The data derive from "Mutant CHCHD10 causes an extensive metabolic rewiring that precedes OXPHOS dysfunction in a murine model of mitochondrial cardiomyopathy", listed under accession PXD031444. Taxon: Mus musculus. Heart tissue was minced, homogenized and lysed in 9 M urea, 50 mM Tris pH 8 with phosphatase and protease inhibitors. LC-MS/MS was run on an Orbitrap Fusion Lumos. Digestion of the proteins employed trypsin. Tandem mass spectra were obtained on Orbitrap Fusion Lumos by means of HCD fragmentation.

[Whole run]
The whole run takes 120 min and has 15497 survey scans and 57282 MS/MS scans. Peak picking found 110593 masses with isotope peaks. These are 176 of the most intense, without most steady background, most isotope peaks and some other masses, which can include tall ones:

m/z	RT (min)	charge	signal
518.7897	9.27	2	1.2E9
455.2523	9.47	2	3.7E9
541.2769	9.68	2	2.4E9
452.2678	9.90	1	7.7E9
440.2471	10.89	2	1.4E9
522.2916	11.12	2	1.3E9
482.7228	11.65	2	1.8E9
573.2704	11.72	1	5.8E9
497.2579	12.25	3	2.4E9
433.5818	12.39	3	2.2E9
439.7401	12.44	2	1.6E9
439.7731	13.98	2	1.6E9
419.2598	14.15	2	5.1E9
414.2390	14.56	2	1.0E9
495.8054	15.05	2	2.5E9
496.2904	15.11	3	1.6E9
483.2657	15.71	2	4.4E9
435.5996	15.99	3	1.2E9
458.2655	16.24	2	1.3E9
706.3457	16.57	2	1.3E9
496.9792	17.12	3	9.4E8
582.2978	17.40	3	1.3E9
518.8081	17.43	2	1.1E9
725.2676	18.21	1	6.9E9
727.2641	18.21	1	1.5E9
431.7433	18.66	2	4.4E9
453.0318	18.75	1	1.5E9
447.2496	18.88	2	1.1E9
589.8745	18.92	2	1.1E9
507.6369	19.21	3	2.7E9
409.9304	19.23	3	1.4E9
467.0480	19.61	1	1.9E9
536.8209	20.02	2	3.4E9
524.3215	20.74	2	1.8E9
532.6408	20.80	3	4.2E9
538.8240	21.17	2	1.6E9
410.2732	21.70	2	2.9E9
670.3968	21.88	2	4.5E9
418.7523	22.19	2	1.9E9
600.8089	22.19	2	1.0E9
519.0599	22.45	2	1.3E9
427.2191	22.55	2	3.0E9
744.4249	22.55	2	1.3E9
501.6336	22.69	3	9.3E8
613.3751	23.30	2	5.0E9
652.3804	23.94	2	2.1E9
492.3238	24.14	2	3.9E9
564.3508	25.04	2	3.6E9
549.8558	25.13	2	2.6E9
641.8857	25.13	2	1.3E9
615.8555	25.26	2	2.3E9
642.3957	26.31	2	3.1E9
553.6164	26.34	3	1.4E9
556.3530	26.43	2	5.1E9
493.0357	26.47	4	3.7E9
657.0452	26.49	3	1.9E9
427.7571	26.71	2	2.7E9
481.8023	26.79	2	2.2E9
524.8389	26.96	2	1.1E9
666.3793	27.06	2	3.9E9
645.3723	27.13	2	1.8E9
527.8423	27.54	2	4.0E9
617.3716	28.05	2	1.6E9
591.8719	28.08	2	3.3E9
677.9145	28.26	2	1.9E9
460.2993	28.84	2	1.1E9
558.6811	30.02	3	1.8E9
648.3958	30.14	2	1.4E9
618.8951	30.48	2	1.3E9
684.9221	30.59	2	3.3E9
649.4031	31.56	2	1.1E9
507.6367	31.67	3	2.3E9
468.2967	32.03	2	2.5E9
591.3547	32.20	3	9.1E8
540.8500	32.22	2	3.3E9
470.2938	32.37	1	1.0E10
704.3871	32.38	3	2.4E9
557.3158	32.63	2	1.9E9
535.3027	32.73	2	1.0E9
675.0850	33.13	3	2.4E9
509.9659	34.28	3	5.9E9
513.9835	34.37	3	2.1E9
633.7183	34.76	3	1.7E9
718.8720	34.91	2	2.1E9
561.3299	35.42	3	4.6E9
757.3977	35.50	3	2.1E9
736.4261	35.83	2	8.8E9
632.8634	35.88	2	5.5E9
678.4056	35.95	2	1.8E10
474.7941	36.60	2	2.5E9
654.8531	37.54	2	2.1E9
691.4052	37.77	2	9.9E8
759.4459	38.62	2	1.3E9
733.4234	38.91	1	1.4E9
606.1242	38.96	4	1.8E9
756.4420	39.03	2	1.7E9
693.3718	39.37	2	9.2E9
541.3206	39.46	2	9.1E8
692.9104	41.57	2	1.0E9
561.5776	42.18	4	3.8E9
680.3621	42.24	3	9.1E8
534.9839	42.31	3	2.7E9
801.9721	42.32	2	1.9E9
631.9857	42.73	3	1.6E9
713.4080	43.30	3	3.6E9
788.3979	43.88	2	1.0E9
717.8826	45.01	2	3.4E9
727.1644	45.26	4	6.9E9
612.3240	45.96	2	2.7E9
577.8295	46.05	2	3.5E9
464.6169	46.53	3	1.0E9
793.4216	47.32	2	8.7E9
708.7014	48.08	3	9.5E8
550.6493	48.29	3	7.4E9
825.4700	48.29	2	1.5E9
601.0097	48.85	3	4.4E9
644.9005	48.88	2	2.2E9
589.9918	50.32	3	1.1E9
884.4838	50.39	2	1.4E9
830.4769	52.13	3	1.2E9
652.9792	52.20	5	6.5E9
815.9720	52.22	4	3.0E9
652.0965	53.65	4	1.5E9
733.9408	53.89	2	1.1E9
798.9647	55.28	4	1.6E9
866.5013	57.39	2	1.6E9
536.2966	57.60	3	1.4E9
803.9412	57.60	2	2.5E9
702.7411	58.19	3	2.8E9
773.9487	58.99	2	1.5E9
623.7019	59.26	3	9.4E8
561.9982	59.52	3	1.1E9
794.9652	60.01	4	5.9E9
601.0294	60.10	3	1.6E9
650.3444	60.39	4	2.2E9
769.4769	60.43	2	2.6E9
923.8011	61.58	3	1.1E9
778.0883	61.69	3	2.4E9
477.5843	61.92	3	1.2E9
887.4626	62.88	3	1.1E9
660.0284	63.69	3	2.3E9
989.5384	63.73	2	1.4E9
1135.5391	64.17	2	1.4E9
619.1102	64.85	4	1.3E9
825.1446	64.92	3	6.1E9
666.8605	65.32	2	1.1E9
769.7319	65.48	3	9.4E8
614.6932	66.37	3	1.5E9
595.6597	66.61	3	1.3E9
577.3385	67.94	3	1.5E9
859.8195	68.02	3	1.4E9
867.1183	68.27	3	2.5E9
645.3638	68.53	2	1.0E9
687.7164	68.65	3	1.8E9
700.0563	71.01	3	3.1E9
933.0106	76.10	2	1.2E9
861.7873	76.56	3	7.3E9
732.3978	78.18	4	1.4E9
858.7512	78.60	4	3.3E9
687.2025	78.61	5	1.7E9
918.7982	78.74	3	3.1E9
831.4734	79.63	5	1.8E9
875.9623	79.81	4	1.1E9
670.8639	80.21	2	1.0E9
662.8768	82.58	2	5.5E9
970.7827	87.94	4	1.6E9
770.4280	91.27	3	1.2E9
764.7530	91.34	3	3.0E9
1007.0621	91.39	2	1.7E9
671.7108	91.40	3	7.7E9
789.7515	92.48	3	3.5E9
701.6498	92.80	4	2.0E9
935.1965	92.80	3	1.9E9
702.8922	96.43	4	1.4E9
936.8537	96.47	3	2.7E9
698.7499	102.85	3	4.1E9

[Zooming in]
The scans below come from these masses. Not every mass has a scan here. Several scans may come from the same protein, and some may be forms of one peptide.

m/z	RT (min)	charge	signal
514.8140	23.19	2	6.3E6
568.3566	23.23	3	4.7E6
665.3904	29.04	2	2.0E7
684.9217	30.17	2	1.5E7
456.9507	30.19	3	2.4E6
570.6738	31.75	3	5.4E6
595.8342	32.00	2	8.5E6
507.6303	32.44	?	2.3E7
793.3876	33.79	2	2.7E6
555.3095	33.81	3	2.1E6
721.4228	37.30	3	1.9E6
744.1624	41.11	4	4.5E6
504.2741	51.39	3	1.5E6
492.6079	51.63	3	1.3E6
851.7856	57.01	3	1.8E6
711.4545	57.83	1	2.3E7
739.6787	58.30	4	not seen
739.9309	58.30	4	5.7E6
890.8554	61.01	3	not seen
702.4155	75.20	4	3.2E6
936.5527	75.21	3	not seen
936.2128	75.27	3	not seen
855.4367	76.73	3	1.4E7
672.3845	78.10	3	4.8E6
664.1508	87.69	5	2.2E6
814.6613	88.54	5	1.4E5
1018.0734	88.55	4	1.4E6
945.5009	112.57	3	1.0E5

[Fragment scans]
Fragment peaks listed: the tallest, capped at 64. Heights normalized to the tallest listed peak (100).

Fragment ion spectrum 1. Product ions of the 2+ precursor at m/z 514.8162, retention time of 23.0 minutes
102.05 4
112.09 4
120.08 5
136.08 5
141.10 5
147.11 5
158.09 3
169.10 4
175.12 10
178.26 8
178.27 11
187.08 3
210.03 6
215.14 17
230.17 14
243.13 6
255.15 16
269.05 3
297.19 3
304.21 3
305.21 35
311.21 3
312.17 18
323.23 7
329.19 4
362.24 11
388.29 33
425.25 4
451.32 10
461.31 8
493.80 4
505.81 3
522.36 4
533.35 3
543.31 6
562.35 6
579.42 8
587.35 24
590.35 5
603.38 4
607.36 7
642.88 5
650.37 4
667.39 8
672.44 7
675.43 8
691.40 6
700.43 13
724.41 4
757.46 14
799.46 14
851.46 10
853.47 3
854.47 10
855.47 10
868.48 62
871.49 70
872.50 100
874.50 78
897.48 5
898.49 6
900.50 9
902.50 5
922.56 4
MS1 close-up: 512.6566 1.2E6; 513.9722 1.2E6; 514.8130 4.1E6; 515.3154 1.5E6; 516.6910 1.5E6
Fragment ions: immonium R-NH3 at 112.09; y(1)-NH3 at 158.09; y(1) at 175.12; y(2)-NH3 at 255.15; intact tag at 305.21; y(3)-NH3 at 312.17; y(3) at 329.19; b(1) at 362.24; y(4)-NH3 at 425.25; p-H2O^2 at 505.81; b(4) at 587.35; y(7)-NH3 at 650.37; y(7) at 667.39; a(5) at 672.44; b(5) at 700.43; b(6) at 757.46
Interpretation: (+304.21)-GPAGLGPR (70%)
Protein: Eukaryotic translation initiation factor 4 gamma 1 (Eif4g1, Q6NZJ6), if the peptide is right

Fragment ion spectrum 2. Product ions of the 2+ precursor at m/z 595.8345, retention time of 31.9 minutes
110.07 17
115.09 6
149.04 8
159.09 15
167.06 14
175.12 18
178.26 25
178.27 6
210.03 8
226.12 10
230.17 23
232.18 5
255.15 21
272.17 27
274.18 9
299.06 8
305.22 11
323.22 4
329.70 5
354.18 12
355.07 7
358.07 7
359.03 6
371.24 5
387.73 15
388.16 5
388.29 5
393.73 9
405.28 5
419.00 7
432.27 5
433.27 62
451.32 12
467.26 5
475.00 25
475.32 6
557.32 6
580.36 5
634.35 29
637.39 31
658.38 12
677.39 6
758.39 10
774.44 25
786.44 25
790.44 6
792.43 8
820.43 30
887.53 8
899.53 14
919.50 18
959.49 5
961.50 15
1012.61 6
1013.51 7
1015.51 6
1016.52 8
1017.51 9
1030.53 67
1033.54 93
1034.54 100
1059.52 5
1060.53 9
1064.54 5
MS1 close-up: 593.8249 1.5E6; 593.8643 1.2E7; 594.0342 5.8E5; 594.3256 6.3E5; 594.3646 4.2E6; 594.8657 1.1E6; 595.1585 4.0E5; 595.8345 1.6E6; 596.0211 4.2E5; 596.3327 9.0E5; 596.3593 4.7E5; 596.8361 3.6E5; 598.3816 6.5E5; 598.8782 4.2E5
Fragment ions: immonium W at 159.09; y(1) at 175.12; y(2)-NH3 at 255.15; y(2) at 272.17; intact tag at 305.22; y(3) at 371.24; internal SNW at 388.16; a(1) at 405.28; b(1) at 433.27; y(4) at 557.32; b(3) at 634.35; y(6) at 758.39; a(4) at 792.43; b(4) at 820.43; b(5) at 919.50
Interpretation: (+304.21)-QSNWVPR (95%)
Protein: Eukaryotic translation initiation factor 4 gamma 1 (Eif4g1, Q6NZJ6)

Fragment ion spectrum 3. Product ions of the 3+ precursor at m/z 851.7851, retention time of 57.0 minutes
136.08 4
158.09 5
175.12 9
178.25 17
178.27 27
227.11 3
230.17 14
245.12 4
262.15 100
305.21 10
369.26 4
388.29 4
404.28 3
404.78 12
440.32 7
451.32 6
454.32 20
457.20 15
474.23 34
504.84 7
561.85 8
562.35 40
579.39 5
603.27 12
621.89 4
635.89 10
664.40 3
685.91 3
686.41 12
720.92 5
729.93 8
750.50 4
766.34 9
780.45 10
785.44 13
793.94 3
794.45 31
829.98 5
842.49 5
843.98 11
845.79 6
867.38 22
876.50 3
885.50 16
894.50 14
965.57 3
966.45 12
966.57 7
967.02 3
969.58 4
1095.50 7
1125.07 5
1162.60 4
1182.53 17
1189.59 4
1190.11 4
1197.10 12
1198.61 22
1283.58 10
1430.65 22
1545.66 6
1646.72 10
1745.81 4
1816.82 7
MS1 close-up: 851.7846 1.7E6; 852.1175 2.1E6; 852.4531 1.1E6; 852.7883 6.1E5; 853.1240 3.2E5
Fragment ions: immonium Y at 136.08; y(1)-NH3 at 158.09; y(1) at 175.12; y(2)-NH3 at 245.12; y(2) at 262.15; intact tag at 305.21; b(1)^2 at 369.26; b(2)^2 at 404.78; b(3)^2 at 454.32; y(4)-NH3 at 457.20; y(4) at 474.23; b(4)^2 at 504.84; b(5)^2 at 562.35; y(5) at 603.27; b(6)^2 at 635.89; b(7)^2 at 686.41; b(8)-H2O^2 at 720.92; b(8)^2 at 729.93; y(6) at 766.34; b(9)-H2O^2 at 785.44; b(9)^2 at 794.45; b(10)^2 at 843.98; p-H2O^3 at 845.79; y(7) at 867.38; b(11)-H2O^2 at 885.50; b(11)^2 at 894.50; y(8) at 966.45; b(12)-H2O^2 at 967.02; y(9) at 1095.50; y(10) at 1182.53; b(16)^2 at 1190.11; y(11) at 1283.58; y(12) at 1430.65; y(13) at 1545.66; y(14) at 1646.72; y(16) at 1816.82
Interpretation: (+304.21)-K(+304.21)AVTDFTSEVTYEPDSR (99%)
Protein: Tryptophan--tRNA ligase, mitochondrial (Wars2, Q9CYK1)

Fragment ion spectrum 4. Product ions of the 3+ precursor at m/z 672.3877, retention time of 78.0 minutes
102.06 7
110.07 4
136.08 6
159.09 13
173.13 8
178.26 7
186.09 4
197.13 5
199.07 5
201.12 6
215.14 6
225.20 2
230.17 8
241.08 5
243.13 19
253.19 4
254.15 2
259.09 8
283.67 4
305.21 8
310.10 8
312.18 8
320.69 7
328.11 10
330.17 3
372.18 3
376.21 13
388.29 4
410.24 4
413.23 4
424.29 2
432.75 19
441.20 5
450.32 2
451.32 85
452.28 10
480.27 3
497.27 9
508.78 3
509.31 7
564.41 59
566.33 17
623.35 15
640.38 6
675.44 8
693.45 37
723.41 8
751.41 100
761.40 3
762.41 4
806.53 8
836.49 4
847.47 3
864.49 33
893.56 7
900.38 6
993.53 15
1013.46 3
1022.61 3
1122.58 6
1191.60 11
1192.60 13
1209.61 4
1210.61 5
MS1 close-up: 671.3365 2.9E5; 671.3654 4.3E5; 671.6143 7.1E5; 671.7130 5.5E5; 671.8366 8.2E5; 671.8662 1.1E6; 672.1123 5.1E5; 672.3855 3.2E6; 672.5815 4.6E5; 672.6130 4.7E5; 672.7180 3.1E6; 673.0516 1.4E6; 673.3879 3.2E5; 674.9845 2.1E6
Fragment ions: immonium E at 102.06; internal SL-CO at 173.13; internal GQ at 186.09; internal SL at 201.12; internal LE-CO at 215.14; internal EE-H2O at 241.08; internal LE at 243.13; internal EE at 259.09; intact tag at 305.21; internal ESL at 330.17; internal LEE at 372.18; a(1) at 424.29; y(1) at 451.32; b(1) at 452.28; b(2) at 509.31; y(2) at 564.41; b(3) at 566.33; b(4) at 623.35; y(3)-H2O at 675.44; y(3) at 693.45; a(5) at 723.41; b(5) at 751.41; y(4) at 806.53; a(6) at 836.49; b(6)-NH3 at 847.47; b(6) at 864.49; y(5) at 893.56; b(7) at 993.53; y(6) at 1022.61; b(8) at 1122.58; b(9)-H2O at 1191.60; b(9)-H2O isotope at 1192.60; b(9) at 1209.61; b(9) isotope at 1210.61
Interpretation: (+304.21)-FGGGQLEESLELK(+304.21) (90%)
Protein: Methionine--tRNA ligase, cytoplasmic (Mars1, E9QB02)

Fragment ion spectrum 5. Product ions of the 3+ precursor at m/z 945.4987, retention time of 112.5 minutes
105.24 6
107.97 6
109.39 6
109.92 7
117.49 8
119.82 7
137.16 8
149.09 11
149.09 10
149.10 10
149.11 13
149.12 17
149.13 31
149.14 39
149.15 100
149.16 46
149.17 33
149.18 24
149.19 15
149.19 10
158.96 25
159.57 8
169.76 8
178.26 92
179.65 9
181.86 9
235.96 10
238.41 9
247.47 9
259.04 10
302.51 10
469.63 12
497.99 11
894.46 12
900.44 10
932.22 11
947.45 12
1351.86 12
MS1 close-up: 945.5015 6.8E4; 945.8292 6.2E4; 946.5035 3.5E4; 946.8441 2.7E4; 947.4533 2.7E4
Fragment ions: none made
Interpretation: unknown

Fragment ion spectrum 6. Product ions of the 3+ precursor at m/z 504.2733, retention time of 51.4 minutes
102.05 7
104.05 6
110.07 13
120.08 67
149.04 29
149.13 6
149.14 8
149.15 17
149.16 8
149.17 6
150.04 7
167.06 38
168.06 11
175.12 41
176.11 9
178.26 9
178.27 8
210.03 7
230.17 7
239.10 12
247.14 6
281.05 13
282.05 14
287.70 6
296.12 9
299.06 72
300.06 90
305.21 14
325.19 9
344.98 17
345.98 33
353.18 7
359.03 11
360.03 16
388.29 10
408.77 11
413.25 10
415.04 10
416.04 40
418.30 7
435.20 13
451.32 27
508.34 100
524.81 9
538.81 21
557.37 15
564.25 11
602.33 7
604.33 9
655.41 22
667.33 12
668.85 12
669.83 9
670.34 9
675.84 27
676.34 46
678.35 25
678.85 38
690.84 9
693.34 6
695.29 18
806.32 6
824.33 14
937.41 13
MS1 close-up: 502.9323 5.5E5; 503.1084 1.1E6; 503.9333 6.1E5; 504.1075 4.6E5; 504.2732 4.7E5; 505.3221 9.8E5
Fragment ions: immonium E at 102.05; immonium M at 104.05; y(1) at 175.12; b(2)^2 at 287.70; intact tag at 305.21; b(4)^2 at 408.77; b(1) at 418.30; y(3) at 435.20; b(6)^2 at 538.81; b(2)-NH3 at 557.37; y(4) at 564.25; b(7)^2 at 604.33; b(8)^2 at 668.85; y(5) at 695.29; y(6)-H2O at 806.32; y(6) at 824.33; y(7) at 937.41
Interpretation: (+304.21)-LRLEMEMER (99%)
Protein: Unconventional myosin-XVIIIa (Myo18a, Q9JMH9)

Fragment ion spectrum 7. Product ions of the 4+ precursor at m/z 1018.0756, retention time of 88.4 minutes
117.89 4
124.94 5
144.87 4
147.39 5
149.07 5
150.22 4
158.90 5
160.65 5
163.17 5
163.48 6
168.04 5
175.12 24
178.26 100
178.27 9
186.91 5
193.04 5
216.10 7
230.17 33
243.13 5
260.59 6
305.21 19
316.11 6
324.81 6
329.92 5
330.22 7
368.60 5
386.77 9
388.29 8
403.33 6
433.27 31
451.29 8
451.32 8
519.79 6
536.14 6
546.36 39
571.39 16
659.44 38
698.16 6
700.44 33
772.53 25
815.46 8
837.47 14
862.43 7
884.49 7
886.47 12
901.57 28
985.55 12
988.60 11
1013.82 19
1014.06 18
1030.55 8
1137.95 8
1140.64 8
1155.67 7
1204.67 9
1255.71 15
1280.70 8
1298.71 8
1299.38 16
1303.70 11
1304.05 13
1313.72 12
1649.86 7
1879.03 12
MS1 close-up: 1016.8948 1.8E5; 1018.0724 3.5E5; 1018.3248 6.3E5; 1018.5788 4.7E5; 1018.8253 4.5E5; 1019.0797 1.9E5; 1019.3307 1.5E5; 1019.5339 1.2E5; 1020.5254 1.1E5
Fragment ions: y(1) at 175.12; internal SQ at 216.10; internal LE at 243.13; intact tag at 305.21; internal DEA at 316.11; b(1) at 433.27; b(2) at 546.36; y(5) at 571.39; b(3) at 659.44; y(6) at 700.44; b(4) at 772.53; y(7) at 815.46; y(17)^3 at 837.47; y(8)-H2O at 884.49; b(5) at 901.57; b(6) at 988.60; p-NH3^4 at 1013.82; p-NH3^4 isotope at 1014.06; y(9) at 1030.55; y(15)^2 at 1155.67; b(16)^2 at 1204.67; y(17)^2 at 1255.71; b(9)-H2O at 1313.72
Interpretation: (+304.21)-QLLLESQSQLDEAK(+304.21)SEAQK(+304.21)QSDELALVR (99%)
Protein: Ribosome-binding protein 1 (Rrbp1, Q99PL5)

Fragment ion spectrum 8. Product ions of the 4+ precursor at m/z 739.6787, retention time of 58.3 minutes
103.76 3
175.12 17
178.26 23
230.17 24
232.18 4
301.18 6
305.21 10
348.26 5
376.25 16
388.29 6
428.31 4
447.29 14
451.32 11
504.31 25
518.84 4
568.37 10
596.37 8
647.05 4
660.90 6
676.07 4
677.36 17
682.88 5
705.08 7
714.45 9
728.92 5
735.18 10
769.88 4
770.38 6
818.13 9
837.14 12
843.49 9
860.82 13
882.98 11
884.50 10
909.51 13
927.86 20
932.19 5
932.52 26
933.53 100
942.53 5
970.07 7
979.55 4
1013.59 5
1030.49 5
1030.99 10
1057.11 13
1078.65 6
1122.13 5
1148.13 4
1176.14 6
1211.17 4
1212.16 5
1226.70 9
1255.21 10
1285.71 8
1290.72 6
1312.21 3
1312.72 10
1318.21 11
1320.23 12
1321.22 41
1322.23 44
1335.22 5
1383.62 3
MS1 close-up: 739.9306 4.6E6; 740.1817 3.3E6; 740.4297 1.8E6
Fragment ions: y(1) at 175.12; intact tag at 305.21; a(1) at 348.26; b(1) at 376.25; b(2) at 447.29; b(3) at 504.31; y(7)^2 at 596.37; y(11)^3 at 647.05; y(8)^2 at 660.90; y(12)^3 at 676.07; y(13)^3 at 705.08; b(5) at 714.45; p-H2O^4 at 735.18; y(16)^3 at 818.13; y(17)^3 at 837.14; b(6) at 843.49; y(18)^3 at 860.82; b(12)^2 at 882.98; b(18)^3 at 927.86; y(11)^2 at 970.07; y(12)^2 at 1013.59; y(13)^2 at 1057.11; y(6) at 1078.65; y(16)^2 at 1226.70; y(17)^2 at 1255.21; y(18)^2 at 1290.72
Interpretation: (+304.21)-AAGPLESSGK(+304.21)EEITQLK(+304.21)ER (99%)
Protein: Ribosome-binding protein 1 (Rrbp1, Q99PL5)

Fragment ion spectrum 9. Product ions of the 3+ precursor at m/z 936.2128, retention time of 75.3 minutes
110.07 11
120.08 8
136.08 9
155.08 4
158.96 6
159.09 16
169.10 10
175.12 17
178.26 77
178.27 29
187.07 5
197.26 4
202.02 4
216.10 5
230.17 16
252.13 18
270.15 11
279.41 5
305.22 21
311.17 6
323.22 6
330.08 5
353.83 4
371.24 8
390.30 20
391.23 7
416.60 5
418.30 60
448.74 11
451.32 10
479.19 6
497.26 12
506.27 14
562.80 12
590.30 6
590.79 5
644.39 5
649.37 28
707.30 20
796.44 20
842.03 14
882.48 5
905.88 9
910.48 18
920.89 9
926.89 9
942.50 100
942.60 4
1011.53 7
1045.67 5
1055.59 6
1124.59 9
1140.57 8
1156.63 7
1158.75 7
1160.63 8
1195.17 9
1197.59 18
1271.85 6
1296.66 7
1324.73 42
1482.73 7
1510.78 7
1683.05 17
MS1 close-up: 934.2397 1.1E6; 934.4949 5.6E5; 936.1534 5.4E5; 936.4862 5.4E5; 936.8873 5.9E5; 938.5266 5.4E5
Fragment ions: immonium H at 110.07; y(1) at 175.12; intact tag at 305.22; internal PNV at 311.17; y(3) at 371.24; a(1) at 390.30; b(4)^2 at 391.23; b(1) at 418.30; b(5)^2 at 448.74; internal PEHD at 479.19; b(7)^2 at 562.80; internal PEHDLD at 707.30; y(12)^2 at 842.03; y(6) at 1045.67; b(7) at 1124.59; y(7) at 1158.75; y(18)^2 at 1195.17; y(8) at 1271.85; y(12) at 1683.05
Interpretation: (+304.21)-IPEHDLDPNVTIILK(+304.21)EPVR (90%)
Protein: Ribosome-binding protein 1 (Rrbp1, Q99PL5)

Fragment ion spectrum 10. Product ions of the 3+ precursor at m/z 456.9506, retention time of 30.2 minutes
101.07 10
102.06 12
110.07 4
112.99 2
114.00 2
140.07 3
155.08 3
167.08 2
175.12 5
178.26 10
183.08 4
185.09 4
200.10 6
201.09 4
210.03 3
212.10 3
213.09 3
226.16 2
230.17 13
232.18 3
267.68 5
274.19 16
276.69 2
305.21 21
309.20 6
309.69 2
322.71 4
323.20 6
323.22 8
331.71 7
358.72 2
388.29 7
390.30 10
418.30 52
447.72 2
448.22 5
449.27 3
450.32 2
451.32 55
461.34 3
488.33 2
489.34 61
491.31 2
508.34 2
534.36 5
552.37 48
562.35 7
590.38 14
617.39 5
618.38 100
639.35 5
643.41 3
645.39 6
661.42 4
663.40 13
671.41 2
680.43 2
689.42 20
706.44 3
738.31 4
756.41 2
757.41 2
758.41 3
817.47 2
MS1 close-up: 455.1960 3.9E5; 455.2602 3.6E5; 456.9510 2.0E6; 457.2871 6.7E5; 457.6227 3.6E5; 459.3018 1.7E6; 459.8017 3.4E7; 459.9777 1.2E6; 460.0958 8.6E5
Fragment ions: immonium Q at 101.07; immonium E at 102.06; internal AE-H2O at 183.08; internal AQ at 200.10; internal AE at 201.09; y(1)^2 at 226.16; y(2)-H2O^2 at 267.68; y(2)^2 at 276.69; intact tag at 305.21; y(3)-H2O^2 at 331.71; a(1) at 390.30; b(1) at 418.30; y(1) at 451.32; a(2) at 461.34; b(2) at 489.34; y(2)-H2O at 534.36; y(2) at 552.37; a(3) at 590.38; b(3) at 618.38; a(4) at 661.42; y(3)-NH3 at 663.40; b(4)-H2O at 671.41; y(3) at 680.43; b(4) at 689.42; b(5) at 817.47
Interpretation: (+304.21)-LAEAQTK(+304.21) (99%)
Protein: Ribosome-binding protein 1 (Rrbp1, Q99PL5) (or a close relative)

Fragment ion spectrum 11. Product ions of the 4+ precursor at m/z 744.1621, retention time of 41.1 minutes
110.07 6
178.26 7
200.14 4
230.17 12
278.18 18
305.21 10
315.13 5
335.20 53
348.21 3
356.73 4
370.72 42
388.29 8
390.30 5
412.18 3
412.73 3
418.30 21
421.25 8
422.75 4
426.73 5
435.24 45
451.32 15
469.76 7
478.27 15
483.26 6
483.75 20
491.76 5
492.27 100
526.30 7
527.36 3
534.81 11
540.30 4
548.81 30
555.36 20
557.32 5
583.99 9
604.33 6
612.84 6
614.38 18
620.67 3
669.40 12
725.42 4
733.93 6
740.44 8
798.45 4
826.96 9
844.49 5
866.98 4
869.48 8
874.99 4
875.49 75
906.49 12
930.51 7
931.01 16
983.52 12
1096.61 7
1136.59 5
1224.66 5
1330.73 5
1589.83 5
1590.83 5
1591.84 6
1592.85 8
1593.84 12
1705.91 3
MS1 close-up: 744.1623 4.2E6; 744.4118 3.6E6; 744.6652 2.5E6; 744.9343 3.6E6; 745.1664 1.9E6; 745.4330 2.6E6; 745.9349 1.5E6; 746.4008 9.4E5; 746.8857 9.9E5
Fragment ions: immonium H at 110.07; b(2)^2 at 278.18; intact tag at 305.21; internal NAE at 315.13; b(3)^2 at 335.20; b(4)^2 at 370.72; a(1) at 390.30; internal QPGE at 412.18; b(1) at 418.30; b(5)-NH3^2 at 426.73; b(5)^2 at 435.24; y(1) at 451.32; b(6)-H2O^2 at 483.26; b(6)-NH3^2 at 483.75; b(6)^2 at 492.27; a(2) at 527.36; b(7)-NH3^2 at 540.30; b(7)^2 at 548.81; b(2) at 555.36; y(9)^3 at 583.99; b(8)-NH3^2 at 604.33; b(8)^2 at 612.84; y(2) at 614.38; b(3) at 669.40; y(3)-H2O at 725.42; y(6)^2 at 733.93; b(4) at 740.44; y(7)^2 at 798.45; y(8)^2 at 826.96; internal PGEQK(+304.21) at 844.49; b(5) at 869.48; y(9)^2 at 875.49; y(4) at 906.49; y(10)-H2O^2 at 930.51; y(10)-NH3^2 at 931.01; b(6) at 983.52; b(7) at 1096.61; b(8) at 1224.66
Interpretation: (+304.21)-IHNAENIQPGEQK(+304.21)YEYK(+304.21) (99%)
Protein: Eukaryotic translation initiation factor 4 gamma 1 (Eif4g1, Q6NZJ6)

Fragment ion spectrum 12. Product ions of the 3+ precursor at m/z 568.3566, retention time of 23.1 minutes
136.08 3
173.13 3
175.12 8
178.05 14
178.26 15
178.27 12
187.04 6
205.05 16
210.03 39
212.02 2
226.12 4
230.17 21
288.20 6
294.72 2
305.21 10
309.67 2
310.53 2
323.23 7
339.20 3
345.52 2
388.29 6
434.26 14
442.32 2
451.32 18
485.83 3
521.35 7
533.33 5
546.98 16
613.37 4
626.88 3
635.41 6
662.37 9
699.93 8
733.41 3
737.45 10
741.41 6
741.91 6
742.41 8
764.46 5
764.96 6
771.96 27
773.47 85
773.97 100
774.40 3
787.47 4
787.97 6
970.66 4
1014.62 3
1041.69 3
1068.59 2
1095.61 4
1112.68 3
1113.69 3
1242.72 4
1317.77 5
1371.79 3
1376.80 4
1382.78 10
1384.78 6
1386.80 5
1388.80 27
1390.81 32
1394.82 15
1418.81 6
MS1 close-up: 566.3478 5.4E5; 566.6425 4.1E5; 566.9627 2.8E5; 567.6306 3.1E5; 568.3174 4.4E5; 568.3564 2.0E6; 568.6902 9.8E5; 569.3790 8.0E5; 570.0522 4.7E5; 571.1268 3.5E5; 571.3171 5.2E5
Fragment ions: intact tag at 305.21; b(1) at 434.26; y(2)^2 at 442.32; y(1) at 451.32; y(3)^2 at 485.83; y(4)^2 at 521.35; b(2) at 533.33; b(6)^2 at 626.88; y(6)^2 at 635.41; b(3) at 662.37; b(4) at 733.41; y(3) at 970.66; y(4) at 1041.69
Interpretation: (+304.21)-EVEASK(+304.21)K(+304.21) (90%)
Protein: Protein kinase C and casein kinase II substrate protein 3 (Pacsin3, Q99JB8)

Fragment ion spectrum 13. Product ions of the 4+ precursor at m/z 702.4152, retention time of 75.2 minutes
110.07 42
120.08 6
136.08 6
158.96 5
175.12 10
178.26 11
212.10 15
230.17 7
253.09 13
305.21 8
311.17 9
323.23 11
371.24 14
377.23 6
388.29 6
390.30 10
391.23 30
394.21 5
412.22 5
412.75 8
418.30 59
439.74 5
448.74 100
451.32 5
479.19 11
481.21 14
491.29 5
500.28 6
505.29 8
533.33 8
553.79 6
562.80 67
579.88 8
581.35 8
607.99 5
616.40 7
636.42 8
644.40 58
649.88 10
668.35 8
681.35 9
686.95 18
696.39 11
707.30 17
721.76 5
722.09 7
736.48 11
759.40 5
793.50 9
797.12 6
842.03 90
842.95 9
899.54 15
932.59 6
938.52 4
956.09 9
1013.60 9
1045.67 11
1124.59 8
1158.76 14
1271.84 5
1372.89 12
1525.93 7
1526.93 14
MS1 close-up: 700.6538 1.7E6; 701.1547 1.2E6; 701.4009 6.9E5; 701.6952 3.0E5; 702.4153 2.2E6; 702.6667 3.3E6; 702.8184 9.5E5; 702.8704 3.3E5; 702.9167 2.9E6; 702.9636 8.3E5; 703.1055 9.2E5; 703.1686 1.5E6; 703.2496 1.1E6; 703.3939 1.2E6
Same neutral mass as scan 9, at another charge and at about the same time. Recurring here: scan 9's b(7), b(7)^2, y(1), y(3), y(6), y(7), y(8) and y(12)^2.
Fragment ions: immonium H at 110.07; y(1) at 175.12; internal PN at 212.10; internal HD at 253.09; intact tag at 305.21; internal PNV at 311.17; y(3) at 371.24; a(1) at 390.30; b(4)^2 at 391.23; internal PNVT at 412.22; b(1) at 418.30; b(5)-H2O^2 at 439.74; b(5)^2 at 448.74; internal PEHD at 479.19; internal HDLD at 481.21; y(4) at 500.28; b(6)^2 at 505.29; b(7)-H2O^2 at 553.79; b(7)^2 at 562.80; y(7)^2 at 579.88; a(3) at 616.40; y(8)^2 at 636.42; b(3) at 644.40; b(9)^2 at 668.35; y(9)^2 at 686.95; internal PEHDLD at 707.30; y(16)^3 at 721.76; y(16)^3 isotope at 722.09; y(10)^2 at 736.48; b(11)-H2O^2 at 759.40; y(11)^2 at 793.50; y(18)^3 at 797.12; y(12)^2 at 842.03; y(13)^2 at 899.54; y(5) at 932.59; y(14)^2 at 956.09; y(15)^2 at 1013.60; y(6) at 1045.67; b(7) at 1124.59; y(7) at 1158.76; y(8) at 1271.84; y(9) at 1372.89
Interpretation: (+304.21)-IPEHDLDPNVTIILK(+304.21)EPVR (99%)
Protein: Ribosome-binding protein 1 (Rrbp1, Q99PL5)

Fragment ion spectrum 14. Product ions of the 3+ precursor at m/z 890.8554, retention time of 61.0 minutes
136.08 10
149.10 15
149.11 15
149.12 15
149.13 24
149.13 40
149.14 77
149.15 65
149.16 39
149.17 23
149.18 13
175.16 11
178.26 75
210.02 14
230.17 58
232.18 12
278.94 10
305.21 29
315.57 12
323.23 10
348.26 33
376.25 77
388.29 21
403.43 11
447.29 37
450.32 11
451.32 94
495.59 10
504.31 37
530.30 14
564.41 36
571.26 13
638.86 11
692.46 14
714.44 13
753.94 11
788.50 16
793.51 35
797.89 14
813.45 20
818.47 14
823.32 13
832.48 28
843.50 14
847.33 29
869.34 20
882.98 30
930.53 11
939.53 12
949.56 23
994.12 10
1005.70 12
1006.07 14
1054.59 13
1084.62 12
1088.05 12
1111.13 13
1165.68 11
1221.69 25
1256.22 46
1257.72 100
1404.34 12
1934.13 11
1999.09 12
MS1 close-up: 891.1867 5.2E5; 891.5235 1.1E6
Against scan 8, the neutral mass is about 285.14 Da lighter. Recurring here: scan 8's b(1), b(2), b(3), b(5), b(6) and b(12)^2. Shifted by that mass: that scan's y(6) to 793.51 (y(4) here).
Fragment ions: intact tag at 305.21; a(1) at 348.26; b(1) at 376.25; b(2) at 447.29; y(1) at 451.32; b(3) at 504.31; y(2) at 564.41; y(3) at 692.46; b(5) at 714.44; b(10)^2 at 753.94; y(4) at 793.51; b(11)^2 at 818.47; b(6) at 843.50; b(12)^2 at 882.98; b(7) at 930.53; b(13)^2 at 939.53
Interpretation: (+304.21)-AAGPLESSGK(+304.21)EEITQLK(+304.21) (99%)
Protein: Ribosome-binding protein 1 (Rrbp1, Q99PL5)

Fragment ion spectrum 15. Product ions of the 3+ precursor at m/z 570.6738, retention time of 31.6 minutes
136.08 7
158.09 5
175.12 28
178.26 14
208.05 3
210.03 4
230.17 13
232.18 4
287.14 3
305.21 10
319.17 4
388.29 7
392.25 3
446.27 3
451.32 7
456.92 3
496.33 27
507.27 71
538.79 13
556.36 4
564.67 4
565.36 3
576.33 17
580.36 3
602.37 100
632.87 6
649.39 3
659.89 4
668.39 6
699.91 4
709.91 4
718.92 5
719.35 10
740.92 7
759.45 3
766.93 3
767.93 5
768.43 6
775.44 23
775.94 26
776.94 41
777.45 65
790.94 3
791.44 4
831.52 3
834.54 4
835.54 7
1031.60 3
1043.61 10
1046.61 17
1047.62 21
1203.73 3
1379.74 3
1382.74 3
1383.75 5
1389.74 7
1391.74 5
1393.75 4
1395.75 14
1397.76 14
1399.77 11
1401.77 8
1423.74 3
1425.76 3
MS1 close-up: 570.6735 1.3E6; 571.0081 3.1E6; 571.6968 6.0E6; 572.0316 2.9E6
Fragment ions: y(1)-NH3 at 158.09; y(1) at 175.12; intact tag at 305.21; b(1) at 392.25; y(4) at 446.27; y(6)^2 at 496.33; b(2) at 507.27; p-H2O^3 at 564.67; b(5)^2 at 576.33; y(8)^2 at 602.37; b(6)^2 at 632.87; y(9)^2 at 659.89; b(7)^2 at 668.39; b(8)-H2O^2 at 709.91; b(8)^2 at 718.92; b(4) at 719.35; b(9)-H2O^2 at 759.45; y(8) at 1203.73
Interpretation: (+304.21)-SDPDK(+304.21)LATVR (99%)
Protein: Tryptophan--tRNA ligase, mitochondrial (Wars2, Q9CYK1)

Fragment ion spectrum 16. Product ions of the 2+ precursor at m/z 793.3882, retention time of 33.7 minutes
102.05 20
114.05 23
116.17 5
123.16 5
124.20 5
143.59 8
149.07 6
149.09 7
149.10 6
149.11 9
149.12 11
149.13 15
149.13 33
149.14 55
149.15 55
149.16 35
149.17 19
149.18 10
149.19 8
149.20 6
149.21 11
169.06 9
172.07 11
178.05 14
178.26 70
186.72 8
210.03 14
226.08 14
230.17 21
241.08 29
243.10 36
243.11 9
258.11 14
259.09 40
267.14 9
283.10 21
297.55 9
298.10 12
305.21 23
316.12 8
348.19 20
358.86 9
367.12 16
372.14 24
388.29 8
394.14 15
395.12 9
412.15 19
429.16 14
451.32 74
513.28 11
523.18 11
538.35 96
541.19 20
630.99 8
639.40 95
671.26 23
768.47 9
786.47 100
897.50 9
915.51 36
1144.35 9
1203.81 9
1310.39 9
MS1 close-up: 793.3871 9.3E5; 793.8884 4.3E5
Fragment ions: immonium E at 102.05; b(1) at 114.05; b(2) at 243.10; internal EEG-H2O at 298.10; intact tag at 305.21; internal EEG at 316.12; b(3) at 372.14; b(4) at 429.16; y(1) at 451.32; y(6)-H2O^2 at 513.28; y(2) at 538.35; y(3) at 639.40; b(6) at 671.26; y(4) at 786.47; y(5)-H2O at 897.50; y(5) at 915.51
Interpretation: (+42.01)-AEEGNQEFTSK(+304.21) (99%)
Protein: Swi5-dependent recombination DNA repair protein 1 homolog (Sfr1, Q8BP27)

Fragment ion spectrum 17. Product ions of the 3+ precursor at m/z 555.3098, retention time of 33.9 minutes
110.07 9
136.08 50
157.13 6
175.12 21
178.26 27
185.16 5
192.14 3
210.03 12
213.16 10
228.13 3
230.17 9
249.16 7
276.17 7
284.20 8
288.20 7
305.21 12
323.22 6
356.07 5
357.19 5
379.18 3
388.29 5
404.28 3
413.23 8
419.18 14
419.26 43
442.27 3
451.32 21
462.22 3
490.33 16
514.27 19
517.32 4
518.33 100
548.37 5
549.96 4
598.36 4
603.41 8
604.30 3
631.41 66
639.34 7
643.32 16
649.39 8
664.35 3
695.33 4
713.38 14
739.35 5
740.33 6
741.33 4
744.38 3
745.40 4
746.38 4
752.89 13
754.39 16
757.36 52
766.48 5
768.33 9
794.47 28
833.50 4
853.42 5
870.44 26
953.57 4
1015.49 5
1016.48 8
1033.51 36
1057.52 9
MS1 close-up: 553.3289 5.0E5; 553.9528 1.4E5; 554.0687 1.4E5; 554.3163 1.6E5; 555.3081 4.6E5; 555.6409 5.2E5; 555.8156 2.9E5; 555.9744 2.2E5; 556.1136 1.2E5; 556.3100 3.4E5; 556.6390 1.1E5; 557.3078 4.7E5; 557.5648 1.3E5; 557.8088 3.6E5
Fragment ions: immonium H at 110.07; immonium Y at 136.08; y(1) at 175.12; internal VI-CO at 185.16; internal VI at 213.16; internal IN at 228.13; y(2) at 276.17; intact tag at 305.21; y(6)^2 at 379.18; y(3) at 413.23; b(1) at 419.26; a(2) at 490.33; y(4) at 514.27; b(2) at 518.33; a(3) at 603.41; b(3) at 631.41; y(5) at 643.32; y(6)-H2O at 739.35; y(6)-NH3 at 740.33; b(10)^2 at 745.40; y(6) at 757.36; a(4) at 766.48; b(4) at 794.47; y(7)-NH3 at 853.42; y(7) at 870.44; y(8)-H2O at 1015.49; y(8)-NH3 at 1016.48; y(8) at 1033.51
Interpretation: (+304.21)-NVIYINETHTR (99%)
Protein: Glycerol-3-phosphate acyltransferase 1, mitochondrial (Gpam, Q61586)

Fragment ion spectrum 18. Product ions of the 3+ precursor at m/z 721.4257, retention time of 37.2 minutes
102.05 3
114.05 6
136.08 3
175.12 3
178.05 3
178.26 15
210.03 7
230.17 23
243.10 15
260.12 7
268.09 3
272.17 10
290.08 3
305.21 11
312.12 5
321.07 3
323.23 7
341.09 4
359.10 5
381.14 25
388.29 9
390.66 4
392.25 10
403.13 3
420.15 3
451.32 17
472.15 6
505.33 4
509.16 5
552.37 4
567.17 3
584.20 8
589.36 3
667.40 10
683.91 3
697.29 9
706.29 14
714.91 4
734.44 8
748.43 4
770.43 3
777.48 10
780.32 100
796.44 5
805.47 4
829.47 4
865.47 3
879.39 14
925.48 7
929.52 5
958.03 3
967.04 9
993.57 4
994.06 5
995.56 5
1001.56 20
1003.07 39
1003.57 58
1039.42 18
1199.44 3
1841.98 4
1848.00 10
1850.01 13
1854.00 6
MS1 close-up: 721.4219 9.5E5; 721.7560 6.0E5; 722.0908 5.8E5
Fragment ions: immonium E at 102.05; intact tag at 305.21; b(1) at 392.25; y(1) at 451.32; b(2) at 505.33; y(3) at 667.40; b(7)^2 at 683.91; y(7)^2 at 714.91; b(4) at 734.44; b(8)^2 at 748.43; y(8)-NH3^2 at 770.43; a(5) at 777.48; y(4) at 796.44; b(5) at 805.47; y(9)^2 at 829.47; y(5) at 925.48
Interpretation: (+304.21)-SLTQAK(+304.21)EESEK(+304.21) (90%)
Protein: Ribosome-binding protein 1 (Rrbp1, Q99PL5)

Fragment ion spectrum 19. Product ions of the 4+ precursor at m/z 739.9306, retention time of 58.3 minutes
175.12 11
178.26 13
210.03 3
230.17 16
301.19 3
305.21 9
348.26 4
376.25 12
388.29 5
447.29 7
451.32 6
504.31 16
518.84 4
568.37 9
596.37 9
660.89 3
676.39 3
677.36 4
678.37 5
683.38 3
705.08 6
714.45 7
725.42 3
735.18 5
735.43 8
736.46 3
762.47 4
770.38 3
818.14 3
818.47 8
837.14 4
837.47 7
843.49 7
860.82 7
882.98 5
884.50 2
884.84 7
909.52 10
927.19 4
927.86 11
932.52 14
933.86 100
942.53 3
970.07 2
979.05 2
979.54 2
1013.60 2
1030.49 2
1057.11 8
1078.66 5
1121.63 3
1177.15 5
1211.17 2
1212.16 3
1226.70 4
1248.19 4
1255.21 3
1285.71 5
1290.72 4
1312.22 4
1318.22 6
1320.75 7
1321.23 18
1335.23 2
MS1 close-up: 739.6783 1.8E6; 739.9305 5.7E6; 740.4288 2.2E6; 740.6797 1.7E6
Fragment ions: y(1) at 175.12; intact tag at 305.21; a(1) at 348.26; b(1) at 376.25; b(2) at 447.29; b(3) at 504.31; y(7)^2 at 596.37; y(8)^2 at 660.89; y(13)^3 at 705.08; b(5) at 714.45; y(9)^2 at 725.42; p-H2O^4 at 735.18; p-NH3^4 at 735.43; y(3) at 736.46; y(16)^3 at 818.14; b(11)^2 at 818.47; y(17)^3 at 837.14; y(17)^3 isotope at 837.47; b(6) at 843.49; y(18)^3 at 860.82; b(12)^2 at 882.98; b(17)^3 at 884.84; b(18)^3 at 927.86; y(11)^2 at 970.07; y(12)^2 at 1013.60; y(13)^2 at 1057.11; y(6) at 1078.66; y(14)^2 at 1121.63; y(16)^2 at 1226.70; y(17)^2 at 1255.21; y(18)^2 at 1290.72
Interpretation: (+304.21)-AAGPLESSGK(+304.21)EEITQLK(+304.21)ER isolated at M+1 (99%)
Protein: Ribosome-binding protein 1 (Rrbp1, Q99PL5)

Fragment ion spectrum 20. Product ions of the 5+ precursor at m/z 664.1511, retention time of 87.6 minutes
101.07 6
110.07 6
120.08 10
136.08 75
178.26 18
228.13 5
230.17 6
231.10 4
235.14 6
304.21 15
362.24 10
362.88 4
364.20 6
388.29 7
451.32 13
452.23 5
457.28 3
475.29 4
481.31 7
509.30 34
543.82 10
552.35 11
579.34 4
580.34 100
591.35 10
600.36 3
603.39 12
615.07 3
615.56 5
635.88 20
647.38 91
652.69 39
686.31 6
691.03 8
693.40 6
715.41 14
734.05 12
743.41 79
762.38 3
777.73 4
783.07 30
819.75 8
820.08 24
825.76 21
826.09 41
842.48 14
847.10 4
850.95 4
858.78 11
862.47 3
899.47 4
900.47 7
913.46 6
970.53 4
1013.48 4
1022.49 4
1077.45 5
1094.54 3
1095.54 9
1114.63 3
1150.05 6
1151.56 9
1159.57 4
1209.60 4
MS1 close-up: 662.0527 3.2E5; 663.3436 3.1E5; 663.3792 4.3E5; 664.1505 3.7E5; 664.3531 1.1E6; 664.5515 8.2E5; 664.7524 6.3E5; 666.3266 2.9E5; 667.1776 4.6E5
Fragment ions: immonium Q at 101.07; immonium H at 110.07; immonium F at 120.08; immonium Y at 136.08; internal VQ at 228.13; y(2)^2 at 304.21; b(1) at 362.24; y(6)^3 at 362.88; y(1) at 451.32; y(5)^2 at 475.29; a(2) at 481.31; b(2) at 509.30; y(6)^2 at 543.82; a(3) at 552.35; b(3) at 580.34; y(7)^2 at 600.36; y(8)^2 at 635.88; y(14)^3 at 652.69; y(15)^3 at 691.03; y(9)^2 at 693.40; a(4) at 715.41; y(16)^3 at 734.05; b(4) at 743.41; y(17)^3 at 783.07; y(18)^3 at 825.76; y(18)^3 isotope at 826.09; b(5) at 842.48; y(12)^2 at 850.95; y(19)^3 at 858.78; b(6) at 970.53
Interpretation: (+304.21)-GFAYVQFEDVRDAEDALHNLDRK(+304.21) (99%)
Protein: Serine/arginine-rich splicing factor 10 (Srsf10, Q9R0U0)

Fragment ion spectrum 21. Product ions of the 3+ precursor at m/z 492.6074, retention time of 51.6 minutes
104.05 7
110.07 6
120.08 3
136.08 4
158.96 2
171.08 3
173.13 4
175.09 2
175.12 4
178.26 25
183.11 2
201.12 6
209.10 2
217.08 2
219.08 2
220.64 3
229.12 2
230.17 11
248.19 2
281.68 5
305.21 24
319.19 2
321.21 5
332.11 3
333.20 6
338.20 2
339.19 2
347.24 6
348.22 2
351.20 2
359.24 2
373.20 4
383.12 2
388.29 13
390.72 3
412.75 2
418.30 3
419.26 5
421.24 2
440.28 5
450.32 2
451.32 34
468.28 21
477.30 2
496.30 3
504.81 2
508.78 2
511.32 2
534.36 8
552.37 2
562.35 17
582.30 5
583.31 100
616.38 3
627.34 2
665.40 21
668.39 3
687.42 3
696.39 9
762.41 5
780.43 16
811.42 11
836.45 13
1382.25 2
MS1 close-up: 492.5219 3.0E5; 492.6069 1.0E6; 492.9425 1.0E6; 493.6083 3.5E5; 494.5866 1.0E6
Fragment ions: immonium Y at 136.08; y(1) at 175.12; intact tag at 305.21; y(5)^2 at 333.20; y(6)^2 at 390.72; b(2) at 583.31; y(5) at 665.40; a(3) at 668.39; b(3) at 696.39; y(6)-H2O at 762.41; y(6) at 780.43; b(4) at 811.42
Interpretation: (+304.21)-DYIDTYLLR (85%)
Protein: Cytochrome P450 2B9 (Cyp2b9, P12790)

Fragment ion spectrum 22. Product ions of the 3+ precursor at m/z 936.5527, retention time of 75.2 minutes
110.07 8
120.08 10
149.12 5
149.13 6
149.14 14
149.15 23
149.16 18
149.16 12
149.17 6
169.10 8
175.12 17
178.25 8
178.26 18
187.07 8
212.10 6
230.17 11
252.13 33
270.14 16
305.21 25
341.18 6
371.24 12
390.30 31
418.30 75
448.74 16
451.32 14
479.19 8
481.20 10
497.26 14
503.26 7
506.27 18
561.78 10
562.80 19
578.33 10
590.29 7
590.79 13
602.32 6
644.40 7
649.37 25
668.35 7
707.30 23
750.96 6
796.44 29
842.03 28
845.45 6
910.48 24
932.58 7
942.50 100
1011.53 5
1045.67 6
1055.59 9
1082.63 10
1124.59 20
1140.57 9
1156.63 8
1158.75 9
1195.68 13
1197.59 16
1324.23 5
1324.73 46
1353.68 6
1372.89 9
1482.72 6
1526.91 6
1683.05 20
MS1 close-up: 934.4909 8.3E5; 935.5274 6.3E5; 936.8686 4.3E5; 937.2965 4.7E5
Fragment ions: immonium H at 110.07; y(1) at 175.12; intact tag at 305.21; y(3) at 371.24; a(1) at 390.30; b(1) at 418.30; b(5)^2 at 448.74; internal PEHD at 479.19; internal HDLD at 481.20; b(7)^2 at 562.80; b(8)-H2O^2 at 602.32; b(3) at 644.40; b(9)^2 at 668.35; internal PEHDLD at 707.30; y(12)^2 at 842.03; y(5) at 932.58; y(6) at 1045.67; b(7) at 1124.59; y(7) at 1158.75; y(9) at 1372.89; y(12) at 1683.05
Interpretation: (+304.21)-IPEHDLDPNVTIILK(+304.21)EPVR isolated at M+1 (99%)
Protein: Ribosome-binding protein 1 (Rrbp1, Q99PL5)

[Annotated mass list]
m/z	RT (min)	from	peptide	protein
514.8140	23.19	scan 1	(+304.21)-GPAGLGPR (uncertain)	Eif4g1, if the peptide is right
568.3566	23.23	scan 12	(+304.21)-EVEASK(+304.21)K(+304.21)	Pacsin3
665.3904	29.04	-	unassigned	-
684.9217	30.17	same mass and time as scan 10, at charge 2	(+304.21)-LAEAQTK(+304.21)	Rrbp1 (or a close relative)
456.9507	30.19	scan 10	(+304.21)-LAEAQTK(+304.21)	Rrbp1 (or a close relative)
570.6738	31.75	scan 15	(+304.21)-SDPDK(+304.21)LATVR	Wars2
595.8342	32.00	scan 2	(+304.21)-QSNWVPR	Eif4g1
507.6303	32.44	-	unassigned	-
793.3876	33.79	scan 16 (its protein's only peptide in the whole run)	(+42.01)-AEEGNQEFTSK(+304.21)	Sfr1 (rests on one peptide)
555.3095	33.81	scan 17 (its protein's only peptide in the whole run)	(+304.21)-NVIYINETHTR	Gpam (rests on one peptide)
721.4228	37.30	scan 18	(+304.21)-SLTQAK(+304.21)EESEK(+304.21)	Rrbp1
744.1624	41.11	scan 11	(+304.21)-IHNAENIQPGEQK(+304.21)YEYK(+304.21)	Eif4g1
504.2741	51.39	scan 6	(+304.21)-LRLEMEMER	Myo18a
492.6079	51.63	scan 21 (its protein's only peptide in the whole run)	(+304.21)-DYIDTYLLR	Cyp2b9 (rests on one peptide)
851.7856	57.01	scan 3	(+304.21)-K(+304.21)AVTDFTSEVTYEPDSR	Wars2
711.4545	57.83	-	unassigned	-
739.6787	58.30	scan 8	(+304.21)-AAGPLESSGK(+304.21)EEITQLK(+304.21)ER	Rrbp1
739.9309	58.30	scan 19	(+304.21)-AAGPLESSGK(+304.21)EEITQLK(+304.21)ER isolated at M+1	Rrbp1
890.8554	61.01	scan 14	(+304.21)-AAGPLESSGK(+304.21)EEITQLK(+304.21)	Rrbp1
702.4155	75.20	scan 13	(+304.21)-IPEHDLDPNVTIILK(+304.21)EPVR	Rrbp1
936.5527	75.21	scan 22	(+304.21)-IPEHDLDPNVTIILK(+304.21)EPVR isolated at M+1	Rrbp1
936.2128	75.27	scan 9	(+304.21)-IPEHDLDPNVTIILK(+304.21)EPVR	Rrbp1
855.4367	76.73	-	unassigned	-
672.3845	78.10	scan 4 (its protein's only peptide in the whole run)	(+304.21)-FGGGQLEESLELK(+304.21)	Mars1 (rests on one peptide)
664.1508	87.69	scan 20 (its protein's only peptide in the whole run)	(+304.21)-GFAYVQFEDVRDAEDALHNLDRK(+304.21)	Srsf10 (rests on one peptide)
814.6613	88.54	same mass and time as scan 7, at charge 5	(+304.21)-QLLLESQSQLDEAK(+304.21)SEAQK(+304.21)QSDELALVR	Rrbp1
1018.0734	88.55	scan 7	(+304.21)-QLLLESQSQLDEAK(+304.21)SEAQK(+304.21)QSDELALVR	Rrbp1
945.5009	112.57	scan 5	unassigned	-

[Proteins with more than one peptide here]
- Scans 2 and 11: 2 peptides of Eukaryotic translation initiation factor 4 gamma 1 (Eif4g1, Q6NZJ6). These scans cover residues 585-601 and 991-997 of its 1600 residues. Scan 1 may belong here too.
- Scans 3 and 15: 2 peptides of Tryptophan--tRNA ligase, mitochondrial (Wars2, Q9CYK1). These scans cover residues 230-239 and 253-269 of its 360 residues.
- Scans 7, 8, 9, 10, 13, 14, 18, 19 and 22: 6 peptides of Ribosome-binding protein 1 (Rrbp1, Q99PL5). These scans cover residues 83-101, 1244-1254, 1258-1264, 1427-1454 and 1529-1547 of its 1605 residues. 1 of the peptides could also come from a close relative.